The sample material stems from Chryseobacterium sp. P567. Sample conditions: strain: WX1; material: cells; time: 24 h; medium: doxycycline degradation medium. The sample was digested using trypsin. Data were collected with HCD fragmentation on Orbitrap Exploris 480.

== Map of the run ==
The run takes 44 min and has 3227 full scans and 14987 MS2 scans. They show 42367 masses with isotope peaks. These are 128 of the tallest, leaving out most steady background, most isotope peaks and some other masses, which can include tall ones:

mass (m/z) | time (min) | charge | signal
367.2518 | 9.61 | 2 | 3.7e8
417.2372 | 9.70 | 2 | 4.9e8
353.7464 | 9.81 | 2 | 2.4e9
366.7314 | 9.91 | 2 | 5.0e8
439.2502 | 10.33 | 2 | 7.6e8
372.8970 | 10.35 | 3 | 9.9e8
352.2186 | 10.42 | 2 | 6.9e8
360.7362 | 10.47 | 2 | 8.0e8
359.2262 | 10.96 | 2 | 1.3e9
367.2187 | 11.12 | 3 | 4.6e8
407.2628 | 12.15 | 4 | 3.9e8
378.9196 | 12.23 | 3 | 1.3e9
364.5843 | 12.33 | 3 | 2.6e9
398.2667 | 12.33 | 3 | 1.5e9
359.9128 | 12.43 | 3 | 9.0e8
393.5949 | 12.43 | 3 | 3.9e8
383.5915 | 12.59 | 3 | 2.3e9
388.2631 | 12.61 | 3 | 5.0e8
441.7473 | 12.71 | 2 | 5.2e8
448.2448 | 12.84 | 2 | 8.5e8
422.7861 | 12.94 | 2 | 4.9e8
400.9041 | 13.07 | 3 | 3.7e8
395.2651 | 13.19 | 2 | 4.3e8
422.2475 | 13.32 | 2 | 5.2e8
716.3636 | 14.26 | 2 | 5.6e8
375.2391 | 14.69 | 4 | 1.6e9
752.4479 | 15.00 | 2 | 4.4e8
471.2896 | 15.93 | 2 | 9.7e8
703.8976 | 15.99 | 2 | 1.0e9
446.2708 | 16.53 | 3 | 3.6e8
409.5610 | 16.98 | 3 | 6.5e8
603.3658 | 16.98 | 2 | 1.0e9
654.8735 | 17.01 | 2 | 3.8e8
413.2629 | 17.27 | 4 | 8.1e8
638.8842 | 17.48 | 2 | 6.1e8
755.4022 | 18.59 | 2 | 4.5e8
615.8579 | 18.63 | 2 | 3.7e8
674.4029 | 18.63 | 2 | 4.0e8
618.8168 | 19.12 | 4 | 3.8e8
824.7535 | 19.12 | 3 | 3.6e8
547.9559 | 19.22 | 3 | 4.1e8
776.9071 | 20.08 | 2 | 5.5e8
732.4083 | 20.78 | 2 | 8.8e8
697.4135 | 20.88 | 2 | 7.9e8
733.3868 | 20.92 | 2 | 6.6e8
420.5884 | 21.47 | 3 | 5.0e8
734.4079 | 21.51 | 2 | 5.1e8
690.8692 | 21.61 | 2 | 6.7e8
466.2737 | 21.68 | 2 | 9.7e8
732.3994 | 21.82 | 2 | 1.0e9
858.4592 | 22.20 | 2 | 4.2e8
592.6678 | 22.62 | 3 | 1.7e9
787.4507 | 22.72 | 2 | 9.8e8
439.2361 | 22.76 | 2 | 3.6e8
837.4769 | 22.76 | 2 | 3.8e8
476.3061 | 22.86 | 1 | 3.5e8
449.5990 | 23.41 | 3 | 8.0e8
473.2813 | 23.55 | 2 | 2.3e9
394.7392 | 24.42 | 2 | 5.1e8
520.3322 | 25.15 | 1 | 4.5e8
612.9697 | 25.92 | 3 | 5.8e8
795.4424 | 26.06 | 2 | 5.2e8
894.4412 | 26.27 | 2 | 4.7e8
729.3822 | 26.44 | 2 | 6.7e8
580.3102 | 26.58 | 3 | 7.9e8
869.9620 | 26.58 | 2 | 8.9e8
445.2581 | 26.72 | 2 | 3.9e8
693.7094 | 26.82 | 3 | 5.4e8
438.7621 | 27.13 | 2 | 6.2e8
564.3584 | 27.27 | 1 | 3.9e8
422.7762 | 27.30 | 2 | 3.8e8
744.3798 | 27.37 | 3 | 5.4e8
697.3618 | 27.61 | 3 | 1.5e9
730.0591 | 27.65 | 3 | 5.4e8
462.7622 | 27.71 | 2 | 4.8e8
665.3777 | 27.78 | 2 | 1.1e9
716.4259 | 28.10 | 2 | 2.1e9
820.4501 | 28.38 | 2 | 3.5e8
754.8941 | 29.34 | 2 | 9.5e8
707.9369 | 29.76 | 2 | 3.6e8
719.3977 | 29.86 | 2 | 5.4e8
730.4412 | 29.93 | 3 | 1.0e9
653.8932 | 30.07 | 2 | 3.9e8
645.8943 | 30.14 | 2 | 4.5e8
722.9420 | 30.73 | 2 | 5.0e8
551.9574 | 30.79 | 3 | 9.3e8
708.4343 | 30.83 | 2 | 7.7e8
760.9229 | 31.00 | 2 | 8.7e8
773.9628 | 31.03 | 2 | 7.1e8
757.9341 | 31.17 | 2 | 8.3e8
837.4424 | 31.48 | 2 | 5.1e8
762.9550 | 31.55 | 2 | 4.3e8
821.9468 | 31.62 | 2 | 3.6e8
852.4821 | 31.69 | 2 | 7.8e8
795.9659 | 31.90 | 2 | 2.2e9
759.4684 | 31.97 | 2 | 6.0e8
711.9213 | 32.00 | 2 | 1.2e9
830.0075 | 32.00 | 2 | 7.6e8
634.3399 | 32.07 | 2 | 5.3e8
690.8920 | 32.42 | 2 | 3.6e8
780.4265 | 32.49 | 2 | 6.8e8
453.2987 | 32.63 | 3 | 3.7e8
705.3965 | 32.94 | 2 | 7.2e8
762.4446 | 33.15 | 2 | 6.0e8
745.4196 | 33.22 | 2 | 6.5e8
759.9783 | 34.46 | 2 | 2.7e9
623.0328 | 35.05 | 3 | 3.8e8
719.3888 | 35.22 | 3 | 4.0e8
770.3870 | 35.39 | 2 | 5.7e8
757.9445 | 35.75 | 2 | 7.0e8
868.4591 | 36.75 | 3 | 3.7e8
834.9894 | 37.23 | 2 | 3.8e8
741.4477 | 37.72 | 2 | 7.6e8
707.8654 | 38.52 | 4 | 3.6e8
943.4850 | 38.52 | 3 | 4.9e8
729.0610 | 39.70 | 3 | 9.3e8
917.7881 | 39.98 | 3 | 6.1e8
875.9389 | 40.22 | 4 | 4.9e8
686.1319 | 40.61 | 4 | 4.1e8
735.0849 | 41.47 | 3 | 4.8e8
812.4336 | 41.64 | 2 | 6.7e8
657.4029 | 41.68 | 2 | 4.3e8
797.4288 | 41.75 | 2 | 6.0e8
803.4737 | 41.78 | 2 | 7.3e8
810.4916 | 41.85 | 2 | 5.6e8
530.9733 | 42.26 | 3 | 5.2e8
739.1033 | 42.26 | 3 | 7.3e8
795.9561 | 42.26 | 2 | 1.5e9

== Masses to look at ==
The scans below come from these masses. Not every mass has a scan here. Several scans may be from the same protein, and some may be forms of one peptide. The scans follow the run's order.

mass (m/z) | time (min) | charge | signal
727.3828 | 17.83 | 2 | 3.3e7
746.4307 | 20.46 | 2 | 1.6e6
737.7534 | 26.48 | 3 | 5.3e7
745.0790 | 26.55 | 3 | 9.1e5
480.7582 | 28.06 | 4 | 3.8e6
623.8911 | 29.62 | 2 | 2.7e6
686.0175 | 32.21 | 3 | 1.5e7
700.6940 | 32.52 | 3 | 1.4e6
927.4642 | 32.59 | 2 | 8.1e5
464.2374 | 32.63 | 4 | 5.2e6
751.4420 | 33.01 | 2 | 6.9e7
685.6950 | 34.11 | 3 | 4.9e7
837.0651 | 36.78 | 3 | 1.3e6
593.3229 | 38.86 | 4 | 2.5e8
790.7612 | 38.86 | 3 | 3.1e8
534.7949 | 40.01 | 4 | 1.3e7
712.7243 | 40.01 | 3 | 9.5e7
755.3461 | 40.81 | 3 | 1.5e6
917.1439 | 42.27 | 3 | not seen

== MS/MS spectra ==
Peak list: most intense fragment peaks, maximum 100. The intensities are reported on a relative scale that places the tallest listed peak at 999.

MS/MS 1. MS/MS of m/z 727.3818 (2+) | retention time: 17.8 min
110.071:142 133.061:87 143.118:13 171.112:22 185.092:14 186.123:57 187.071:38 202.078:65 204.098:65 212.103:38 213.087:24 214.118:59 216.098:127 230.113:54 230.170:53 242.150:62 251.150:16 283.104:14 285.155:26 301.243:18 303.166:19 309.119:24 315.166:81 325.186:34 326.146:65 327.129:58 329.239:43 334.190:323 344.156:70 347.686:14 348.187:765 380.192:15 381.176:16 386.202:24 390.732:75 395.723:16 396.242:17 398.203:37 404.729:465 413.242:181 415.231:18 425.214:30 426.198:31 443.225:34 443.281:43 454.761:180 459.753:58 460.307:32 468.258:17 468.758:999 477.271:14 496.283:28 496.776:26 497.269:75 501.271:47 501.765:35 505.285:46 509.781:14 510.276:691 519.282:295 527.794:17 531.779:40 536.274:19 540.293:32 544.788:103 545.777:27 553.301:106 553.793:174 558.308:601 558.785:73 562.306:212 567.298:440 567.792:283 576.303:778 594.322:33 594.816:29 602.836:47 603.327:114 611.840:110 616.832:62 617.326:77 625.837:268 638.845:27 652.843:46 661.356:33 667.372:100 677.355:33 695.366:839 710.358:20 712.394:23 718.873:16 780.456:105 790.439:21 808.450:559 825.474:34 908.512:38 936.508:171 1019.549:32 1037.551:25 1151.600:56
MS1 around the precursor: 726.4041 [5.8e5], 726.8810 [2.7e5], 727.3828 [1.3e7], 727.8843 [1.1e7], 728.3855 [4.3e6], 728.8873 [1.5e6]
Top candidate: [TMT6plex]-VNDHLQTNVAN
How sure: firm, 99%
Ion assignments: 133.061 -> y1 | 204.098 -> y2 | 303.166 -> y3 | 329.239 -> b1 | 443.281 -> b2 | 558.308 -> b3 | 695.366 -> b4 | 808.450 -> b5 | 404.729 -> b5++ | 936.508 -> b6 | 468.758 -> b6++ | 1037.551 -> b7 | 519.282 -> b7++ | 1151.600 -> b8 | 576.303 -> b8++ | 625.837 -> b9++ | 661.356 -> b10++ | 187.071 -> y2-NH3 | 285.155 -> y3-H2O | 540.293 -> b3-H2O | 677.355 -> b4-H2O | 790.439 -> b5-H2O | 395.723 -> b5-H2O++ | 459.753 -> b6-H2O++ | 1019.549 -> b7-H2O | 510.276 -> b7-H2O++ | 567.298 -> b8-H2O++ | 567.792 -> b8-NH3++ | 616.832 -> b9-H2O++ | 617.326 -> b9-NH3++ | 652.843 -> b10-NH3++ | 301.243 -> a1 | 667.372 -> a4 | 780.456 -> a5 | 908.512 -> a6 | 718.873 -> precursor-NH3++ | 143.118 -> VA-CO internal | 171.112 -> VA internal | 186.123 -> NV-CO internal | 212.103 -> QT-H2O internal | 214.118 -> NV internal | 216.098 -> TN internal | 230.113 -> QT internal | 242.150 -> LQ internal | 251.150 -> HL internal | 315.166 -> TNV internal | 326.146 -> QTN-H2O internal | 344.156 -> QTN internal | 386.202 -> TNVA internal | 443.225 -> QTNV internal | 110.071 -> immonium H | 230.170 -> cleaved tag

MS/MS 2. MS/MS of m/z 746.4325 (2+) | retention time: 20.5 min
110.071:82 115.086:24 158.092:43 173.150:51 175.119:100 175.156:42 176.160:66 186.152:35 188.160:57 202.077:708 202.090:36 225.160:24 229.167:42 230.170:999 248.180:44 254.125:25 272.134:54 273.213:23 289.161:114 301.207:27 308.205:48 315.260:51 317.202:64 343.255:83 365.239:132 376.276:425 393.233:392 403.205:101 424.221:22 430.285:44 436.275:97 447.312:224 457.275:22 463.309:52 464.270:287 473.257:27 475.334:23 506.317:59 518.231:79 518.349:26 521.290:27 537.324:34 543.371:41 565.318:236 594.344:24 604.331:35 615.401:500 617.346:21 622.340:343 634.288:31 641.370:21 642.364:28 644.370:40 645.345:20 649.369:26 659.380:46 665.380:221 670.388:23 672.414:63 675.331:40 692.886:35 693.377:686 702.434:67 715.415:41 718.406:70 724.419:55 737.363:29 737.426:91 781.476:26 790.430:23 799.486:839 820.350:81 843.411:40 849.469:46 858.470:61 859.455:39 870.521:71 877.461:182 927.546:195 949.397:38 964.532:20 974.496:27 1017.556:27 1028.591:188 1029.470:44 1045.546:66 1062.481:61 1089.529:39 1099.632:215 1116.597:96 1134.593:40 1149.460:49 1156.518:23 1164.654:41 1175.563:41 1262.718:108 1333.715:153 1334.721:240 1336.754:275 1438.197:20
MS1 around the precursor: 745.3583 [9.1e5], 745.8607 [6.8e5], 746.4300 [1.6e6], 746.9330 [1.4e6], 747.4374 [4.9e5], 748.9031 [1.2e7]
Top candidate: [TMT6plex]-YATGAPSPAAK[TMT6plex]
How sure: firm, 99%
Ion assignments: 376.276 -> y1 | 447.312 -> y2 | 518.349 -> y3 | 615.401 -> y4 | 702.434 -> y5 | 799.486 -> y6 | 870.521 -> y7 | 927.546 -> y8 | 1028.591 -> y9 | 1099.632 -> y10 | 393.233 -> b1 | 464.270 -> b2 | 565.318 -> b3 | 622.340 -> b4 | 693.377 -> b5 | 790.430 -> b6 | 877.461 -> b7 | 1045.546 -> b9 | 1116.597 -> b10 | 430.285 -> y2-NH3 | 781.476 -> y6-H2O | 604.331 -> b4-H2O | 859.455 -> b7-H2O | 365.239 -> a1 | 436.275 -> a2 | 537.324 -> a3 | 594.344 -> a4 | 665.380 -> a5 | 849.469 -> a7 | 1017.556 -> a9 | 737.426 -> precursor-H2O++ | 424.221 -> PSPAA internal | 230.170 -> cleaved tag

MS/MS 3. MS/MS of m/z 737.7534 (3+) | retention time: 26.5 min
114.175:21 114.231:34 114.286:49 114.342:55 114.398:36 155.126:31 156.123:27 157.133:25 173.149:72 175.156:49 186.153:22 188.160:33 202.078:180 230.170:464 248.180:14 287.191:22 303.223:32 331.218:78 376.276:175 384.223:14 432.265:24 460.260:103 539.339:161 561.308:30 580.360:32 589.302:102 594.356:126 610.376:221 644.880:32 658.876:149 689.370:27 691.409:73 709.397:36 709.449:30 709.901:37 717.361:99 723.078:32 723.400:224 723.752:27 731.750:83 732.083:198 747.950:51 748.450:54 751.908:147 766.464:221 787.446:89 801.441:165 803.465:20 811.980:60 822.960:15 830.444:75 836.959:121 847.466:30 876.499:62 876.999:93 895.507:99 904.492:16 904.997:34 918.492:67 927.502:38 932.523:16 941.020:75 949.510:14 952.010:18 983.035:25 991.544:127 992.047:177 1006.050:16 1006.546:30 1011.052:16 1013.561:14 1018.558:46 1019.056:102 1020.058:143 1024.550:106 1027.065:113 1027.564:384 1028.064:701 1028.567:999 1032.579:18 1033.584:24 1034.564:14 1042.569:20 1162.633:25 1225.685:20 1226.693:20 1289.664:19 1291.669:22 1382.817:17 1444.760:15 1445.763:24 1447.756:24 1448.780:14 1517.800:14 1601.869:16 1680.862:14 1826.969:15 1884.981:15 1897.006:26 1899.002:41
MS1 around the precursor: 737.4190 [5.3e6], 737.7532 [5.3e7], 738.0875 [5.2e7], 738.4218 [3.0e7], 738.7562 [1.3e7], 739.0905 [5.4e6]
Top candidate: [TMT6plex]-TEEQLK[TMT6plex]EEGVAYK[TMT6plex]
How sure: firm, 99%
Ion assignments: 376.276 -> y1 | 539.339 -> y2 | 610.376 -> y3 | 709.449 -> y4 | 766.464 -> y5 | 895.507 -> y6 | 1024.550 -> y7 | 691.409 -> y8++ | 747.950 -> y9++ | 811.980 -> y10++ | 876.499 -> y11++ | 941.020 -> y12++ | 331.218 -> b1 | 460.260 -> b2 | 589.302 -> b3 | 717.361 -> b4 | 830.444 -> b5 | 594.356 -> b6++ | 658.876 -> b7++ | 723.400 -> b8++ | 751.908 -> b9++ | 1601.869 -> b10 | 801.441 -> b10++ | 836.959 -> b11++ | 918.492 -> b12++ | 1006.546 -> y7-H2O | 803.465 -> y10-NH3++ | 303.223 -> a1 | 432.265 -> a2 | 561.308 -> a3 | 689.370 -> a4 | 731.750 -> precursor-H2O+++ | 732.083 -> precursor-NH3+++ | 230.170 -> cleaved tag | 748.450 -> y9++ isotope | 876.999 -> y11++ isotope

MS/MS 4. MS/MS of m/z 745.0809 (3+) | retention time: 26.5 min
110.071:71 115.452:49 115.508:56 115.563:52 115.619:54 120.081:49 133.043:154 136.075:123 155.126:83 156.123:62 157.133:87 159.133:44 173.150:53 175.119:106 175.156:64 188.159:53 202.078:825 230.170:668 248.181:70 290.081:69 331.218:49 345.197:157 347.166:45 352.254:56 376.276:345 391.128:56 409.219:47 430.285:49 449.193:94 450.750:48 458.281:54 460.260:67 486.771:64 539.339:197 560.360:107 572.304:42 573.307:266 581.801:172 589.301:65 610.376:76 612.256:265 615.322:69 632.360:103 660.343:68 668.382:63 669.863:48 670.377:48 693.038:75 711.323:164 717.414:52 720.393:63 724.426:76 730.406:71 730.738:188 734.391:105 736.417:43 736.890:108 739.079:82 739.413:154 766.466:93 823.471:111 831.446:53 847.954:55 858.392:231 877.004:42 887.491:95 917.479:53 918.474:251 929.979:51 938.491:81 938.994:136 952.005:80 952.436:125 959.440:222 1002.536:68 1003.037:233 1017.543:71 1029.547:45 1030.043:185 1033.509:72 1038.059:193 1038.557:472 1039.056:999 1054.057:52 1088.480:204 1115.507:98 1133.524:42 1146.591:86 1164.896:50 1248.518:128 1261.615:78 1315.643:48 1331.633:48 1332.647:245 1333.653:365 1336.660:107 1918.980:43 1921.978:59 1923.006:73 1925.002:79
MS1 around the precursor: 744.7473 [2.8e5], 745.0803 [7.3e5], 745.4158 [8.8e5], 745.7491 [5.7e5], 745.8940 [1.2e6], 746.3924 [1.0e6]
Top candidate: [TMT6plex]-TEEQLK[TMT6plex]EEGVAYK[TMT6plex] with a sodium ion in place of a proton (+21.982 Da); the site is not settled
How sure: tentative, 40%
Alternative assignments: something else (tentative, 60%)
Ion assignments: 376.276 -> y1 | 539.339 -> y2 | 610.376 -> y3 | 766.466 -> y5 | 887.491 -> y11++ | 952.005 -> y12++ | 331.218 -> b1 | 460.260 -> b2 | 589.301 -> b3 | 734.391 -> b8++ | 847.954 -> b11++ | 739.079 -> precursor-H2O+++ | 739.413 -> precursor-NH3+++ | 136.075 -> immonium Y | 230.170 -> cleaved tag

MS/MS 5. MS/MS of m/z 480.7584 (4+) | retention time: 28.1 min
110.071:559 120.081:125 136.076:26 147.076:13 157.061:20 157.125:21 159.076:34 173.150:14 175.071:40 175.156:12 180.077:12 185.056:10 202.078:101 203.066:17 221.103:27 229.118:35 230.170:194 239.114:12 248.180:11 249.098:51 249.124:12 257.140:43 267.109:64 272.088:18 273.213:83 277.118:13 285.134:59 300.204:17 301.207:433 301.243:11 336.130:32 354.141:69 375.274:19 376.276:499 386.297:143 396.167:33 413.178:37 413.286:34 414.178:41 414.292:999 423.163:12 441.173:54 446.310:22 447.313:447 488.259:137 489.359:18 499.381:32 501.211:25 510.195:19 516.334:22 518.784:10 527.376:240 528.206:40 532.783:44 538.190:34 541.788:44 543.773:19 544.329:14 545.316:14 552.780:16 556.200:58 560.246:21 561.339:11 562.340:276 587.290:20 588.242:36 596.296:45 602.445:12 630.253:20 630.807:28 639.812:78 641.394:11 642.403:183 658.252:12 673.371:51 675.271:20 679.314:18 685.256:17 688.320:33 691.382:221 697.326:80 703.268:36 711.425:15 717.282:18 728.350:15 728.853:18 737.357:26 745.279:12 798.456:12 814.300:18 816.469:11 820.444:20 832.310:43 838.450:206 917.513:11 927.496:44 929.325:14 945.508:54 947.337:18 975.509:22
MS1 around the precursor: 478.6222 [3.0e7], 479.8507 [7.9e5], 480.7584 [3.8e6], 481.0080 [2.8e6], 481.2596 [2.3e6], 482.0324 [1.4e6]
Top candidate: [TMT6plex]-ALLDSSEHFEN[Deamidated]AK[TMT6plex]
How sure: firm, 99%
Ion assignments: 376.276 -> y1 | 447.313 -> y2 | 562.340 -> y3 | 691.382 -> y4 | 838.450 -> y5 | 975.509 -> y6 | 488.259 -> y6++ | 552.780 -> y7++ | 596.296 -> y8++ | 639.812 -> y9++ | 697.326 -> y10++ | 301.207 -> b1 | 414.292 -> b2 | 527.376 -> b3 | 642.403 -> b4 | 816.469 -> b6 | 945.508 -> b7 | 541.788 -> b8++ | 737.357 -> b11++ | 544.329 -> y3-H2O | 545.316 -> y3-NH3 | 673.371 -> y4-H2O | 820.444 -> y5-H2O | 543.773 -> y7-H2O++ | 587.290 -> y8-H2O++ | 630.807 -> y9-H2O++ | 688.320 -> y10-H2O++ | 711.425 -> b5-H2O | 798.456 -> b6-H2O | 927.496 -> b7-H2O | 532.783 -> b8-H2O++ | 728.350 -> b11-H2O++ | 273.213 -> a1 | 386.297 -> a2 | 499.381 -> a3 | 917.513 -> a7 | 147.076 -> SS-CO internal | 157.061 -> SS-H2O internal | 175.071 -> SS internal | 185.056 -> DS-H2O internal | 203.066 -> DS internal | 229.118 -> LD internal | 239.114 -> EH-CO internal | 249.098 -> EH-H2O internal | 249.124 -> FE-CO internal | 257.140 -> HF-CO internal | 267.109 -> EH internal | 277.118 -> FE internal | 285.134 -> HF internal | 336.130 -> SEH-H2O internal | 354.141 -> SEH internal | 396.167 -> EHF-H2O internal | 414.178 -> EHF internal | 441.173 -> SSEH internal | 501.211 -> SEHF internal | 110.071 -> immonium H | 120.081 -> immonium F | 230.170 -> cleaved tag | 728.853 -> b11-H2O++ isotope

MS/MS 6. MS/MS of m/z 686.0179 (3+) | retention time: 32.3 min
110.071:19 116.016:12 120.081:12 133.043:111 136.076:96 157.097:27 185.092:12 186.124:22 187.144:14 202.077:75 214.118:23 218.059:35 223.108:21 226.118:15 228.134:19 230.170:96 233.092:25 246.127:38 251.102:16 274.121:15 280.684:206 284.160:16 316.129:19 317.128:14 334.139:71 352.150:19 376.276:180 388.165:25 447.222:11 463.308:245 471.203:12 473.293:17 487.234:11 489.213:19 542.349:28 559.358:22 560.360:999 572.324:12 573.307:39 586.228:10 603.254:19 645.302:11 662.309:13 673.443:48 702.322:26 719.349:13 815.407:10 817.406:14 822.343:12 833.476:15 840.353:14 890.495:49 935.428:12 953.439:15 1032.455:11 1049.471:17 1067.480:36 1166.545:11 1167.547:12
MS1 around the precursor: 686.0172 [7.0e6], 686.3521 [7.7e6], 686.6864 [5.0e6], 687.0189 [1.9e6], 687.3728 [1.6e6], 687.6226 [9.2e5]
Top candidate: YSTLGGTC[Carbamidomethyl]LNVGC[Carbamidomethyl]IPSK[TMT6plex]
How sure: firm, 99%
Ion assignments: 376.276 -> y1 | 463.308 -> y2 | 560.360 -> y3 | 280.684 -> y3++ | 673.443 -> y4 | 833.476 -> y5 | 890.495 -> y6 | 251.102 -> b2 | 352.150 -> b3 | 840.353 -> b8 | 953.439 -> b9 | 1067.480 -> b10 | 1166.545 -> b11 | 542.349 -> y3-H2O | 233.092 -> b2-H2O | 334.139 -> b3-H2O | 447.222 -> b4-H2O | 662.309 -> b7-H2O | 822.343 -> b8-H2O | 935.428 -> b9-H2O | 1049.471 -> b10-H2O | 223.108 -> a2 | 157.097 -> VG internal | 185.092 -> PS internal | 186.124 -> NV-CO internal | 214.118 -> NV internal | 218.059 -> GC[Carbamidomethyl] internal | 228.134 -> LN internal | 246.127 -> C[Carbamidomethyl]L-CO internal | 274.121 -> C[Carbamidomethyl]L internal | 317.128 -> VGC[Carbamidomethyl] internal | 388.165 -> C[Carbamidomethyl]LN internal | 487.234 -> C[Carbamidomethyl]LNV internal | 489.213 -> TC[Carbamidomethyl]LN internal | 133.043 -> immonium C(cam) | 136.076 -> immonium Y | 230.170 -> cleaved tag | 1167.547 -> b11 isotope

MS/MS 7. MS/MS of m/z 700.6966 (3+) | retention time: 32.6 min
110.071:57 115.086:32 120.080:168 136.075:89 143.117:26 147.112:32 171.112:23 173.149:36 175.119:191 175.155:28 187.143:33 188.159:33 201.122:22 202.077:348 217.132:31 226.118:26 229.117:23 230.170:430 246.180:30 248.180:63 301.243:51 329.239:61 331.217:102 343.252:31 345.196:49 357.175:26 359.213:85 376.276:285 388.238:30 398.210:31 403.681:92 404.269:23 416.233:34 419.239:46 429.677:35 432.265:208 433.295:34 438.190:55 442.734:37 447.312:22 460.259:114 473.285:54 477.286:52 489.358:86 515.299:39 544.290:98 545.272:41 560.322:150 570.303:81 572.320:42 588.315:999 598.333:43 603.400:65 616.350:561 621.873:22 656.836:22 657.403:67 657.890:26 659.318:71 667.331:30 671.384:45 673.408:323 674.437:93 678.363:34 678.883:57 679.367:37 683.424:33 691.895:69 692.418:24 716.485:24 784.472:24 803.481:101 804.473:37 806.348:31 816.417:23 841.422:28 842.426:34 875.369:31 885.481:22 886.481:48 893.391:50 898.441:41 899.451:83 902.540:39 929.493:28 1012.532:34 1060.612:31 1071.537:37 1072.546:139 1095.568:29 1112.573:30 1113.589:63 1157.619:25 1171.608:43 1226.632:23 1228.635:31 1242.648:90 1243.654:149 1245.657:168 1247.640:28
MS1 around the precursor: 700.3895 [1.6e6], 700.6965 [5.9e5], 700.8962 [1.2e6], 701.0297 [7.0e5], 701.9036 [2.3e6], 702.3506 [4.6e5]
Top candidate: [TMT6plex]-N[Deamidated]AENM[Oxidation]SFSAVEANIK[TMT6plex]
How sure: firm, 99%
Ion assignments: 376.276 -> y1 | 489.358 -> y2 | 603.400 -> y3 | 674.437 -> y4 | 803.481 -> y5 | 902.540 -> y6 | 1060.612 -> y8 | 345.196 -> b1 | 416.233 -> b2 | 545.272 -> b3 | 659.318 -> b4 | 806.348 -> b5 | 893.391 -> b6 | 875.369 -> b6-H2O | 388.238 -> a2 | 120.080 -> immonium F | 230.170 -> cleaved tag

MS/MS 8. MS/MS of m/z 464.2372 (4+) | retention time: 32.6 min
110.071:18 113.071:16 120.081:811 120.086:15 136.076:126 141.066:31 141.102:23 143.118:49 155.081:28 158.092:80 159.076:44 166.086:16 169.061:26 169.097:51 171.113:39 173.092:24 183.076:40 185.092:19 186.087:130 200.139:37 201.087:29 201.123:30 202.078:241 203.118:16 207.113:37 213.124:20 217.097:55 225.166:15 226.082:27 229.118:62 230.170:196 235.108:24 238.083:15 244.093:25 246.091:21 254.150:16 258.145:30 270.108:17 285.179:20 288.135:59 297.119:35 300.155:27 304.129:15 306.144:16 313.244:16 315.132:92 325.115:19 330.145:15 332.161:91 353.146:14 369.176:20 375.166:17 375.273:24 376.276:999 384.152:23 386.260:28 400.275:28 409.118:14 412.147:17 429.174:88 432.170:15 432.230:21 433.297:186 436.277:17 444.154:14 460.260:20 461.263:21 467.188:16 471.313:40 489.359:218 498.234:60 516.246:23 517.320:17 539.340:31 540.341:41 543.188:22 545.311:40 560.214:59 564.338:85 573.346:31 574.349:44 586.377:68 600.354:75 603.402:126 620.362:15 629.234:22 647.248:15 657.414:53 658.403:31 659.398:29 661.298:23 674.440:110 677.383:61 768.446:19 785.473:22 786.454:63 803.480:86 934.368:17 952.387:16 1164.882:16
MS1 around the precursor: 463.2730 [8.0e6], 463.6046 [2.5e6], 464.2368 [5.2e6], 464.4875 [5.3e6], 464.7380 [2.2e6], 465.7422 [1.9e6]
Against scan 7, the neutral mass is about 246.15 Da lighter. The peaks in common include that scan's y1, y2, y3, y4 and y5. Shifted by that mass: scan 7's b6 to 647.248.
Top candidate: NAENMSFSAVEANIK[TMT6plex]
How sure: firm, 99%
Ion assignments: 376.276 -> y1 | 489.359 -> y2 | 603.402 -> y3 | 674.440 -> y4 | 803.480 -> y5 | 186.087 -> b2 | 315.132 -> b3 | 429.174 -> b4 | 560.214 -> b5 | 647.248 -> b6 | 952.387 -> b9 | 586.377 -> y3-NH3 | 657.414 -> y4-NH3 | 785.473 -> y5-H2O | 786.454 -> y5-NH3 | 169.061 -> b2-NH3 | 297.119 -> b3-H2O | 412.147 -> b4-NH3 | 543.188 -> b5-NH3 | 629.234 -> b6-H2O | 934.368 -> b9-H2O | 158.092 -> a2 | 141.066 -> SA-H2O internal | 143.118 -> AV-CO internal | 159.076 -> SA internal | 171.113 -> AV internal | 173.092 -> AE-CO internal | 183.076 -> AE-H2O internal | 201.087 -> AE internal | 201.123 -> VE-CO internal | 207.113 -> SF-CO internal | 217.097 -> SF-H2O internal | 226.082 -> EN-H2O internal | 229.118 -> VE internal | 235.108 -> SF internal | 244.093 -> EN internal | 246.091 -> NM internal | 258.145 -> SAV internal | 288.135 -> FSA-H2O internal | 300.155 -> AVE internal | 306.144 -> FSA internal | 120.081 -> immonium F | 230.170 -> cleaved tag

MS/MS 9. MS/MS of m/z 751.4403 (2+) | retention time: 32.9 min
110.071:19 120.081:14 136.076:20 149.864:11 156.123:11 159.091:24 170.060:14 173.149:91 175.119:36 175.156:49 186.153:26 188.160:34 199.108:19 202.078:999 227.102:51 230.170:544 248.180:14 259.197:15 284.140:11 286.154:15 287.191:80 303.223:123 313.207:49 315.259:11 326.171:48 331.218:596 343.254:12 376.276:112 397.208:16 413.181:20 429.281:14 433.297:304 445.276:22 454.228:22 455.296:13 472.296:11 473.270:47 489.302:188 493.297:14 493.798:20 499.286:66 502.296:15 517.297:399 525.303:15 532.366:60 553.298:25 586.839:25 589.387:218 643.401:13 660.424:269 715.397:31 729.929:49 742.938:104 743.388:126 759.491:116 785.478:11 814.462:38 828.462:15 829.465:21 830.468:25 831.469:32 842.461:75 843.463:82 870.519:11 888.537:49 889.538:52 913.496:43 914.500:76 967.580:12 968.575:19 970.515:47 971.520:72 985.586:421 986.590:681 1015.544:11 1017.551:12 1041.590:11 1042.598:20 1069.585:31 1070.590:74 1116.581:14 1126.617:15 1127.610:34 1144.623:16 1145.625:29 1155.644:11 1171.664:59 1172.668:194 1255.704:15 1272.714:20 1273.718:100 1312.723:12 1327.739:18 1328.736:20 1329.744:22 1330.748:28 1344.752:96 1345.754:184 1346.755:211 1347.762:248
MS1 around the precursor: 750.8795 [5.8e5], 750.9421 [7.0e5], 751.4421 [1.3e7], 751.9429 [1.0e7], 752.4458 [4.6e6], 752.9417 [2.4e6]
Top candidate: [TMT6plex]-TWPEVAGVGK[TMT6plex]
How sure: firm, 99%
Ion assignments: 376.276 -> y1 | 433.297 -> y2 | 532.366 -> y3 | 589.387 -> y4 | 660.424 -> y5 | 759.491 -> y6 | 888.537 -> y7 | 985.586 -> y8 | 493.297 -> y8++ | 1171.664 -> y9 | 331.218 -> b1 | 517.297 -> b2 | 743.388 -> b4 | 842.461 -> b5 | 913.496 -> b6 | 970.515 -> b7 | 1069.585 -> b8 | 1126.617 -> b9 | 643.401 -> y5-NH3 | 870.519 -> y7-H2O | 967.580 -> y8-H2O | 499.286 -> b2-H2O | 303.223 -> a1 | 489.302 -> a2 | 715.397 -> a4 | 814.462 -> a5 | 1041.590 -> a8 | 199.108 -> PE-CO internal | 227.102 -> PE internal | 284.140 -> WP internal | 326.171 -> PEV internal | 397.208 -> PEVA internal | 413.181 -> WPE internal | 454.228 -> PEVAG internal | 553.298 -> PEVAGV internal | 159.091 -> immonium W | 230.170 -> cleaved tag | 889.538 -> y7 isotope

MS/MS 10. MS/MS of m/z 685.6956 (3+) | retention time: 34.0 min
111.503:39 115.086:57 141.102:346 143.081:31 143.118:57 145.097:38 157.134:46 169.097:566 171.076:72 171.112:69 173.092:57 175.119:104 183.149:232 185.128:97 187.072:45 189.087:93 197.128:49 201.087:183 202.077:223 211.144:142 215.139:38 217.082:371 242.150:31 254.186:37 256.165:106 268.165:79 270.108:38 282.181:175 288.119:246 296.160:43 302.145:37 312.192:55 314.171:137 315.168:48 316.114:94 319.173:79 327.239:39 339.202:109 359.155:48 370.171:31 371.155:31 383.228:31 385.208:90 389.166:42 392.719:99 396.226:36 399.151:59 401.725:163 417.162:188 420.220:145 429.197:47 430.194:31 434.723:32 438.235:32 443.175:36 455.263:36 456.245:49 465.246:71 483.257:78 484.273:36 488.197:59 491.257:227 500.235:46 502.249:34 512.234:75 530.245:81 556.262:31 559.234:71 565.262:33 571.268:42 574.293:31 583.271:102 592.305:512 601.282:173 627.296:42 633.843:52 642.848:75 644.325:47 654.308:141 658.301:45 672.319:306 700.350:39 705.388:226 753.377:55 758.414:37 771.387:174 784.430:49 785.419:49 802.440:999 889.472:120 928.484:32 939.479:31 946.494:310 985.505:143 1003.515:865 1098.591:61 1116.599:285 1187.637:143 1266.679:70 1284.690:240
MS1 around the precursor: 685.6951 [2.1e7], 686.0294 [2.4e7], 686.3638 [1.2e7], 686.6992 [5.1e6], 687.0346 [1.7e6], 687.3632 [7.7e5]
Top candidate: TDAELAAVPALGGSPLTATGSR
How sure: firm, 99%
Ion assignments: 175.119 -> y1 | 319.173 -> y3 | 420.220 -> y4 | 491.257 -> y5 | 592.305 -> y6 | 705.388 -> y7 | 802.440 -> y8 | 401.725 -> y8++ | 889.472 -> y9 | 946.494 -> y10 | 1003.515 -> y11 | 1116.599 -> y12 | 1187.637 -> y13 | 1284.690 -> y14 | 642.848 -> y14++ | 217.082 -> b2 | 288.119 -> b3 | 417.162 -> b4 | 530.245 -> b5 | 601.282 -> b6 | 672.319 -> b7 | 771.387 -> b8 | 939.479 -> b10 | 302.145 -> y3-NH3 | 574.293 -> y6-H2O | 784.430 -> y8-H2O | 785.419 -> y8-NH3 | 392.719 -> y8-H2O++ | 928.484 -> y10-H2O | 985.505 -> y11-H2O | 1098.591 -> y12-H2O | 1266.679 -> y14-H2O | 633.843 -> y14-H2O++ | 270.108 -> b3-H2O | 399.151 -> b4-H2O | 512.234 -> b5-H2O | 583.271 -> b6-H2O | 654.308 -> b7-H2O | 753.377 -> b8-H2O | 189.087 -> a2 | 389.166 -> a4 | 502.249 -> a5 | 644.325 -> a7 | 115.086 -> AA-CO internal | 141.102 -> PA-CO internal | 143.081 -> AA internal | 143.118 -> AV-CO internal | 145.097 -> TA-CO internal | 157.134 -> LA-CO internal | 169.097 -> PA internal | 171.112 -> AV internal | 173.092 -> TA internal | 183.149 -> PL-CO internal | 185.128 -> LA internal | 187.072 -> DA internal | 197.128 -> VP internal | 201.087 -> AE internal | 211.144 -> PL internal | 215.139 -> LT internal | 242.150 -> AAV internal | 256.165 -> LAA internal | 268.165 -> AVP internal | 282.181 -> PAL internal | 296.160 -> AEL-H2O internal | 312.192 -> PLT internal | 314.171 -> AEL internal | 315.168 -> LGGS internal | 316.114 -> DAE internal | 339.202 -> AAVP internal | 383.228 -> PLTA internal | 385.208 -> AELA internal | 396.226 -> PALGG internal | 429.197 -> DAEL internal | 483.257 -> PALGGS internal | 484.273 -> PLTAT internal

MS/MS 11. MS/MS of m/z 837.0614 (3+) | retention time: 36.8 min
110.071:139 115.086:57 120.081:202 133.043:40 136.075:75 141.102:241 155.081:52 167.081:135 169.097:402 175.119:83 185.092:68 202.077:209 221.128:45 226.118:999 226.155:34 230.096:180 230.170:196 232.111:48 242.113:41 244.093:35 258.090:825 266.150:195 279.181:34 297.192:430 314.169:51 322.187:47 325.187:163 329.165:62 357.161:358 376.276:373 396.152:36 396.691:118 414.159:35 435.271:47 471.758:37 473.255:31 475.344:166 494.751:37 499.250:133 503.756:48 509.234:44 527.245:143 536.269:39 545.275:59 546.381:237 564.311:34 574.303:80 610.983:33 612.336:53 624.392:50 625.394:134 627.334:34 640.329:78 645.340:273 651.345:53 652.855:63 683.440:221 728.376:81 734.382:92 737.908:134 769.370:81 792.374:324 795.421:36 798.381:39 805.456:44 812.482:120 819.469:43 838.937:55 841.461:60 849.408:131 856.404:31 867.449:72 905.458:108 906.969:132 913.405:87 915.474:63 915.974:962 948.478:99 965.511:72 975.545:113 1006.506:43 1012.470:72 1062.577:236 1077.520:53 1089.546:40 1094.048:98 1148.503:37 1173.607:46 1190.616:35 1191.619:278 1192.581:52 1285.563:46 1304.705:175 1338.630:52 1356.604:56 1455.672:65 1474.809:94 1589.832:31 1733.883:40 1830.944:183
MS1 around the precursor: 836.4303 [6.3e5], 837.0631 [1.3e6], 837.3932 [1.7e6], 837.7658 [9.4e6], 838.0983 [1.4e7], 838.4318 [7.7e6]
Top candidate: [TMT6plex]-NETAM[Oxidation]LTTFNEVDM[Oxidation]SEIFR
How sure: good, 90%
Ion assignments: 175.119 -> y1 | 322.187 -> y2 | 435.271 -> y3 | 564.311 -> y4 | 651.345 -> y5 | 798.381 -> y6 | 913.405 -> y7 | 1012.470 -> y8 | 473.255 -> b2 | 574.303 -> b3 | 645.340 -> b4 | 792.374 -> b5 | 905.458 -> b6 | 1006.506 -> b7 | 734.382 -> y6-CH4SO | 849.408 -> y7-CH4SO | 948.478 -> y8-CH4SO | 1077.520 -> y9-CH4SO | 1338.630 -> y11-CH4SO | 627.334 -> b4-H2O | 728.376 -> b5-CH4SO | 841.461 -> b6-CH4SO | 1089.546 -> b8-H2O | 1190.616 -> b9-CH4SO | 120.081 -> immonium F | 230.170 -> cleaved tag

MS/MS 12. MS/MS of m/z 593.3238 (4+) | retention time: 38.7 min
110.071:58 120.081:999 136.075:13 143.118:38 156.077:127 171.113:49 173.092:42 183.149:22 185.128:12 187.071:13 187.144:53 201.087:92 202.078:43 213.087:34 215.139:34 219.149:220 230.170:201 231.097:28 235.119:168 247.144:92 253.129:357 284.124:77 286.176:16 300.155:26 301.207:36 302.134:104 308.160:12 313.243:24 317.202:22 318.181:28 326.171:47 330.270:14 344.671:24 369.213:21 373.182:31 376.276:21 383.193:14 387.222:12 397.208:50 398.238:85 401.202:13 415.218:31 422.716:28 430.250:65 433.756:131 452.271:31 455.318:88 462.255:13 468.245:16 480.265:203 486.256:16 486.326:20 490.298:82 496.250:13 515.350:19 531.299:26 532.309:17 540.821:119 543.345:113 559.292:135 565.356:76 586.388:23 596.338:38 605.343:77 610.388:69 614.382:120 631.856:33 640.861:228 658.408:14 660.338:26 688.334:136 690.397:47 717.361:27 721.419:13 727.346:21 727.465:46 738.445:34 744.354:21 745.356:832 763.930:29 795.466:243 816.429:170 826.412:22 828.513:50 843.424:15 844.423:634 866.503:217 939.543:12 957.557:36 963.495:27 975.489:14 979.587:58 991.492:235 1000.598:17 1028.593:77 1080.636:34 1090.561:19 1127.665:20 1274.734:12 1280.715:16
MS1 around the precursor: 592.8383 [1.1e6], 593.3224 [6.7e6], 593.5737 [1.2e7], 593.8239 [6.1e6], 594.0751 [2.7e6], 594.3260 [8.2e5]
Top candidate: [TMT6plex]-AEEEGVFVAETLAGQK[TMT6plex]PH
How sure: firm, 99%
Ion assignments: 156.077 -> y1 | 253.129 -> y2 | 610.388 -> y3 | 738.445 -> y4 | 795.466 -> y5 | 398.238 -> y5++ | 866.503 -> y6 | 433.756 -> y6++ | 979.587 -> y7 | 490.298 -> y7++ | 1080.636 -> y8 | 540.821 -> y8++ | 605.343 -> y9++ | 1280.715 -> y10 | 640.861 -> y10++ | 690.397 -> y11++ | 763.930 -> y12++ | 301.207 -> b1 | 430.250 -> b2 | 559.292 -> b3 | 688.334 -> b4 | 745.356 -> b5 | 844.423 -> b6 | 991.492 -> b7 | 1090.561 -> b8 | 235.119 -> y2-H2O | 721.419 -> y4-NH3 | 532.309 -> y8-NH3++ | 596.338 -> y9-H2O++ | 631.856 -> y10-H2O++ | 727.346 -> b5-H2O | 826.412 -> b6-H2O | 531.299 -> a3 | 660.338 -> a4 | 717.361 -> a5 | 816.429 -> a6 | 963.495 -> a7 | 143.118 -> VA-CO internal | 171.113 -> VA internal | 173.092 -> AE-CO internal | 185.128 -> LA internal | 187.071 -> EG internal | 187.144 -> TL-CO internal | 201.087 -> AE internal | 213.087 -> ET-H2O internal | 215.139 -> TL internal | 219.149 -> VF-CO internal | 231.097 -> ET internal | 247.144 -> VF internal | 284.124 -> AET-H2O internal | 286.176 -> TLA internal | 300.155 -> VAE internal | 302.134 -> AET internal | 318.181 -> FVA internal | 401.202 -> VAET internal | 415.218 -> AETL internal | 455.318 -> K[TMT6plex]P internal | 486.326 -> QK[TMT6plex] internal | 543.345 -> GQK[TMT6plex] internal | 614.382 -> AGQK[TMT6plex] internal | 110.071 -> immonium H | 120.081 -> immonium F | 230.170 -> cleaved tag

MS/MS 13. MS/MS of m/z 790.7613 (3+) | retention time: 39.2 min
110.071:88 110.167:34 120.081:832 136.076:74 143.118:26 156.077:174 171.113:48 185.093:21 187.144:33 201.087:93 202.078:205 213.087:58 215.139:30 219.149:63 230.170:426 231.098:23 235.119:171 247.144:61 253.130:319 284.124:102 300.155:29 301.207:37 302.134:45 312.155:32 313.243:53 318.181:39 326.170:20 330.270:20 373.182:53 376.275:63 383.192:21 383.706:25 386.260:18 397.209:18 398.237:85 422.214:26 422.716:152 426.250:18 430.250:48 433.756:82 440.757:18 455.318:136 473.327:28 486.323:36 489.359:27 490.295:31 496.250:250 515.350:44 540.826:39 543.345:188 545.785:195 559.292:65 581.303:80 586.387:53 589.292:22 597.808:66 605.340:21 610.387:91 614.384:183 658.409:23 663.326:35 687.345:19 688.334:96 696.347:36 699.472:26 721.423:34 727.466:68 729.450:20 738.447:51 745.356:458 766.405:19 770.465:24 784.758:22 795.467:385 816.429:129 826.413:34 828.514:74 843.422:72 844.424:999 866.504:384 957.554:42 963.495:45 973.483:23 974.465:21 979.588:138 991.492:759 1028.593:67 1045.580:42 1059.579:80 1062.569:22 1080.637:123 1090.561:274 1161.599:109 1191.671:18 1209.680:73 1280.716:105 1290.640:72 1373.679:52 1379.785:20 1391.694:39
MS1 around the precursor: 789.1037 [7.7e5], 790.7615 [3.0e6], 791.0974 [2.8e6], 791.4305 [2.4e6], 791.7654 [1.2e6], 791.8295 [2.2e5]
The same neutral mass as scan 12, in a different charge state. Shared peaks include scan 12's y6, y6++, y7, y7++, y8, y8++, y9++ and y10.
Top candidate: [TMT6plex]-AEEEGVFVAETLAGQK[TMT6plex]PH
How sure: firm, 99%
Ion assignments: 156.077 -> y1 | 253.130 -> y2 | 610.387 -> y3 | 738.447 -> y4 | 795.467 -> y5 | 398.237 -> y5++ | 866.504 -> y6 | 433.756 -> y6++ | 979.588 -> y7 | 490.295 -> y7++ | 1080.637 -> y8 | 540.826 -> y8++ | 1209.680 -> y9 | 605.340 -> y9++ | 1280.716 -> y10 | 1379.785 -> y11 | 301.207 -> b1 | 430.250 -> b2 | 559.292 -> b3 | 688.334 -> b4 | 745.356 -> b5 | 844.424 -> b6 | 991.492 -> b7 | 1090.561 -> b8 | 1161.599 -> b9 | 1290.640 -> b10 | 1391.694 -> b11 | 1059.579 -> b16++ | 235.119 -> y2-H2O | 721.423 -> y4-NH3 | 1191.671 -> y9-H2O | 826.413 -> b6-H2O | 973.483 -> b7-H2O | 1373.679 -> b11-H2O | 816.429 -> a6 | 963.495 -> a7 | 1062.569 -> a8 | 784.758 -> precursor-H2O+++ | 143.118 -> VA-CO internal | 171.113 -> VA internal | 187.144 -> TL-CO internal | 201.087 -> AE internal | 213.087 -> ET-H2O internal | 215.139 -> TL internal | 219.149 -> VF-CO internal | 231.098 -> ET internal | 247.144 -> VF internal | 284.124 -> AET-H2O internal | 300.155 -> VAE internal | 302.134 -> AET internal | 318.181 -> FVA internal | 455.318 -> K[TMT6plex]P internal | 486.323 -> QK[TMT6plex] internal | 543.345 -> GQK[TMT6plex] internal | 614.384 -> AGQK[TMT6plex] internal | 110.071 -> immonium H | 120.081 -> immonium F | 230.170 -> cleaved tag

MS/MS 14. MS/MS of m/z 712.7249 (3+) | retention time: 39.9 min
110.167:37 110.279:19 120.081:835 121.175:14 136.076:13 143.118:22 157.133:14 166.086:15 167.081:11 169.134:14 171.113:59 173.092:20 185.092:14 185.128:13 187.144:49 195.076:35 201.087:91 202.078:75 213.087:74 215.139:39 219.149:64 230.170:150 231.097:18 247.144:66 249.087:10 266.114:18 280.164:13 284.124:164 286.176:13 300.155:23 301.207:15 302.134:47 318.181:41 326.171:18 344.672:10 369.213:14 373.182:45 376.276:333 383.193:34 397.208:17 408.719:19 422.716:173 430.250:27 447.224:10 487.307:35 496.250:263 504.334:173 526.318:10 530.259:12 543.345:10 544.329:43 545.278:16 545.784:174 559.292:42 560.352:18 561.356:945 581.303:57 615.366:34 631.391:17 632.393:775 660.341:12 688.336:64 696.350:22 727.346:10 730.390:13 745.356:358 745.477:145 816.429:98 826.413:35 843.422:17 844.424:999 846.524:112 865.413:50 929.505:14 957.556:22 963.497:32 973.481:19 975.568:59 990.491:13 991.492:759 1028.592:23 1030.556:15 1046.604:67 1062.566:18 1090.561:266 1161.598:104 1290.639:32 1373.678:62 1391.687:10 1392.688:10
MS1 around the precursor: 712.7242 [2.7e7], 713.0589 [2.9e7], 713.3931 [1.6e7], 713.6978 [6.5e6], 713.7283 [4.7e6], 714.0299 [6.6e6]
Against scan 13, the neutral mass is about 234.11 Da lighter. Shared peaks include scan 13's b4, b5, b6, b7, b8, b9, b10 and b11. Moved by the same mass: scan 13's y3 to 376.276 (y1 here), y4 to 504.334 (y2 here), y5 to 561.356 (y3 here), y6 to 632.393 (y4 here), y7 to 745.477 (y5 here).
Top candidate: [TMT6plex]-AEEEGVFVAETLAGQK[TMT6plex]
How sure: firm, 99%
Ion assignments: 376.276 -> y1 | 504.334 -> y2 | 561.356 -> y3 | 632.393 -> y4 | 745.477 -> y5 | 846.524 -> y6 | 975.568 -> y7 | 1046.604 -> y8 | 301.207 -> b1 | 430.250 -> b2 | 559.292 -> b3 | 688.336 -> b4 | 745.356 -> b5 | 844.424 -> b6 | 991.492 -> b7 | 1090.561 -> b8 | 1161.598 -> b9 | 1290.639 -> b10 | 1391.687 -> b11 | 487.307 -> y2-NH3 | 543.345 -> y3-H2O | 544.329 -> y3-NH3 | 615.366 -> y4-NH3 | 957.556 -> y7-H2O | 1028.592 -> y8-H2O | 727.346 -> b5-H2O | 826.413 -> b6-H2O | 973.481 -> b7-H2O | 1373.678 -> b11-H2O | 660.341 -> a4 | 816.429 -> a6 | 963.497 -> a7 | 1062.566 -> a8 | 143.118 -> VA-CO internal | 157.133 -> LA-CO internal | 171.113 -> VA internal | 173.092 -> AE-CO internal | 185.128 -> LA internal | 187.144 -> TL-CO internal | 201.087 -> AE internal | 213.087 -> ET-H2O internal | 215.139 -> TL internal | 219.149 -> VF-CO internal | 231.097 -> ET internal | 247.144 -> VF internal | 284.124 -> AET-H2O internal | 286.176 -> TLA internal | 300.155 -> VAE internal | 302.134 -> AET internal | 318.181 -> FVA internal | 447.224 -> FVAE internal | 120.081 -> immonium F | 230.170 -> cleaved tag | 1392.688 -> b11 isotope

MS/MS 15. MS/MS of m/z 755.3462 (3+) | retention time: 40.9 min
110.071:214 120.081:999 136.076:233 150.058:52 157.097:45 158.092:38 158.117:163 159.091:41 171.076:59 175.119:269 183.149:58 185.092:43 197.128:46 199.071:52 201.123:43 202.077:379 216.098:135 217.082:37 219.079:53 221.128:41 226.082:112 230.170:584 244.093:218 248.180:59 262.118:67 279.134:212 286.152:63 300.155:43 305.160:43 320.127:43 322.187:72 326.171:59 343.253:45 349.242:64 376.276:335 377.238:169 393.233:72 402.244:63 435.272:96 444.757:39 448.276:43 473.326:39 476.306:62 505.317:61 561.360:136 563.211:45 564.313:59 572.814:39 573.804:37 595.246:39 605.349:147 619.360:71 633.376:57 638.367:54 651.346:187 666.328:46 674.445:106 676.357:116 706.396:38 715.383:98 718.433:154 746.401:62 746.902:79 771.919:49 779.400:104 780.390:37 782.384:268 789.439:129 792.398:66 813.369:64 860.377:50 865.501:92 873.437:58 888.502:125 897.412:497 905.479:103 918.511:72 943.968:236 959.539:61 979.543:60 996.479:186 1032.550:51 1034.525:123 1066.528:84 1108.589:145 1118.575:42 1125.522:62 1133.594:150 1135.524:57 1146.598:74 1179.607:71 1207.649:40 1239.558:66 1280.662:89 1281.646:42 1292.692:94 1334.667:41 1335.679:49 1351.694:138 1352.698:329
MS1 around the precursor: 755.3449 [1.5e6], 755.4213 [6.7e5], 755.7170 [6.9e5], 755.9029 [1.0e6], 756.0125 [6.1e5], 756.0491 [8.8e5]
Against scan 11, the neutral mass is about 245.15 Da lighter. Shared peaks include scan 11's y1, y2, y3, y4 and y5.
Top candidate: NETAM[Oxidation]LTTFNEVDMSEIFR
How sure: firm, 99%
Ion assignments: 175.119 -> y1 | 322.187 -> y2 | 435.272 -> y3 | 564.313 -> y4 | 651.346 -> y5 | 782.384 -> y6 | 897.412 -> y7 | 996.479 -> y8 | 1125.522 -> y9 | 1239.558 -> y10 | 244.093 -> b2 | 563.211 -> b5 | 158.092 -> y1-NH3 | 305.160 -> y2-NH3 | 226.082 -> b2-H2O | 860.377 -> b8-H2O | 216.098 -> a2 | 320.127 -> TAM[Oxidation] internal | 120.081 -> immonium F

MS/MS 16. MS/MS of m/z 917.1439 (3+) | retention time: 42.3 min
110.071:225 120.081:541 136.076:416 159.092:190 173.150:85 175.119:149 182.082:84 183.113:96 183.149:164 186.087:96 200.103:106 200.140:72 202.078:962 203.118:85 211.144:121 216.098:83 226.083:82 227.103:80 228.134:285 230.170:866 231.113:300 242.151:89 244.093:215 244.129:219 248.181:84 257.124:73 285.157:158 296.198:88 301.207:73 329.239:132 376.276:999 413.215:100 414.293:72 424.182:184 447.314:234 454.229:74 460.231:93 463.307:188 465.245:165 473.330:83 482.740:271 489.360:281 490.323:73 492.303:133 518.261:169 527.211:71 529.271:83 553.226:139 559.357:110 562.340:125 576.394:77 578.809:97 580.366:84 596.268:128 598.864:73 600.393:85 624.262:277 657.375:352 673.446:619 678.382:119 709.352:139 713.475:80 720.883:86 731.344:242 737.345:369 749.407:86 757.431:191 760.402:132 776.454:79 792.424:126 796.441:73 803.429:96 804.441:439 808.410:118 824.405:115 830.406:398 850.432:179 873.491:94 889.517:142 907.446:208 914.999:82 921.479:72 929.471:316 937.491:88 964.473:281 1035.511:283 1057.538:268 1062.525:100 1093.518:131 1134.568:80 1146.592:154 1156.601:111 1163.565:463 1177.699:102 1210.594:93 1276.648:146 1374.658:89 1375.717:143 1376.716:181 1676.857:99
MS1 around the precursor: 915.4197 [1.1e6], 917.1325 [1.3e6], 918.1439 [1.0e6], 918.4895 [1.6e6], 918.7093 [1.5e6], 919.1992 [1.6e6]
Top candidate: [TMT6plex]-AEEGDVVQVGQVVC[Carbamidomethyl]LIDM[Oxidation]DAK[TMT6plex]
How sure: firm, 99%
Ion assignments: 376.276 -> y1 | 447.314 -> y2 | 562.340 -> y3 | 824.405 -> y5 | 937.491 -> y6 | 1210.594 -> y8 | 301.207 -> b1 | 731.344 -> b5 | 830.406 -> b6 | 929.471 -> b7 | 1057.538 -> b8 | 1156.601 -> b9 | 873.491 -> y6-CH4SO | 760.402 -> y11-NH3++ | 230.170 -> cleaved tag

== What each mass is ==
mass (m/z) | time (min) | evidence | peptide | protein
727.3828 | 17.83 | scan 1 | [TMT6plex]-VNDHLQTNVAN | lpdA
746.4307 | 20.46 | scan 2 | [TMT6plex]-YATGAPSPAAK[TMT6plex] | odhB
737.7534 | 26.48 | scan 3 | [TMT6plex]-TEEQLK[TMT6plex]EEGVAYK[TMT6plex] | lpdA
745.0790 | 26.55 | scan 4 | [TMT6plex]-TEEQLK[TMT6plex]EEGVAYK[TMT6plex] + a sodium ion in place of a proton (+21.982 Da) (site open) (only a guess) | lpdA, if the peptide is right
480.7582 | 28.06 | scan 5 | [TMT6plex]-ALLDSSEHFEN[Deamidated]AK[TMT6plex] | lpdA
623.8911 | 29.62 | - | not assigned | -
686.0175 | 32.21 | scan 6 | YSTLGGTC[Carbamidomethyl]LNVGC[Carbamidomethyl]IPSK[TMT6plex] | lpdA
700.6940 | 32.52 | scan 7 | [TMT6plex]-N[Deamidated]AENM[Oxidation]SFSAVEANIK[TMT6plex] | odhB
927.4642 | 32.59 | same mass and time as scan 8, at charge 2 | NAENMSFSAVEANIK[TMT6plex] | odhB
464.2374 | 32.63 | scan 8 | NAENMSFSAVEANIK[TMT6plex] | odhB
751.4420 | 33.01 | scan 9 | [TMT6plex]-TWPEVAGVGK[TMT6plex] | lpdA
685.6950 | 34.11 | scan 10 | TDAELAAVPALGGSPLTATGSR | odhB
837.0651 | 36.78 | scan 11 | [TMT6plex]-NETAM[Oxidation]LTTFNEVDM[Oxidation]SEIFR | odhB
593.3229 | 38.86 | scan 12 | [TMT6plex]-AEEEGVFVAETLAGQK[TMT6plex]PH | lpdA
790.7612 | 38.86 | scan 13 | [TMT6plex]-AEEEGVFVAETLAGQK[TMT6plex]PH | lpdA
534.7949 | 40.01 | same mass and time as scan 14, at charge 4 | [TMT6plex]-AEEEGVFVAETLAGQK[TMT6plex] | lpdA
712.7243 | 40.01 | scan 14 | [TMT6plex]-AEEEGVFVAETLAGQK[TMT6plex] | lpdA
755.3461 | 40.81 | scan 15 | NETAM[Oxidation]LTTFNEVDMSEIFR | odhB
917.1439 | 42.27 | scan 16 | [TMT6plex]-AEEGDVVQVGQVVC[Carbamidomethyl]LIDM[Oxidation]DAK[TMT6plex] | odhB

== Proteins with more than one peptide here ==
- Scans 1, 3, 5, 6, 9, 12, 13 and 14: 7 peptides of Dihydrolipoyl dehydrogenase (lpdA, A0A411DQB5, Chryseobacterium indologenes). These scans cover residues 35-64, 297-307, 324-341 and 353-375 of its 467 residues. Scan 4 may belong here too.
- Scans 2, 7, 8, 10, 11, 15 and 16: 5 peptides of Dihydrolipoyllysine-residue succinyltransferase component of 2-oxoglutarate dehydrogenase complex (odhB, A0A411DL09, Chryseobacterium indologenes). These scans cover residues 61-81, 122-132, 157-178, 201-219 and 290-304 of its 417 residues.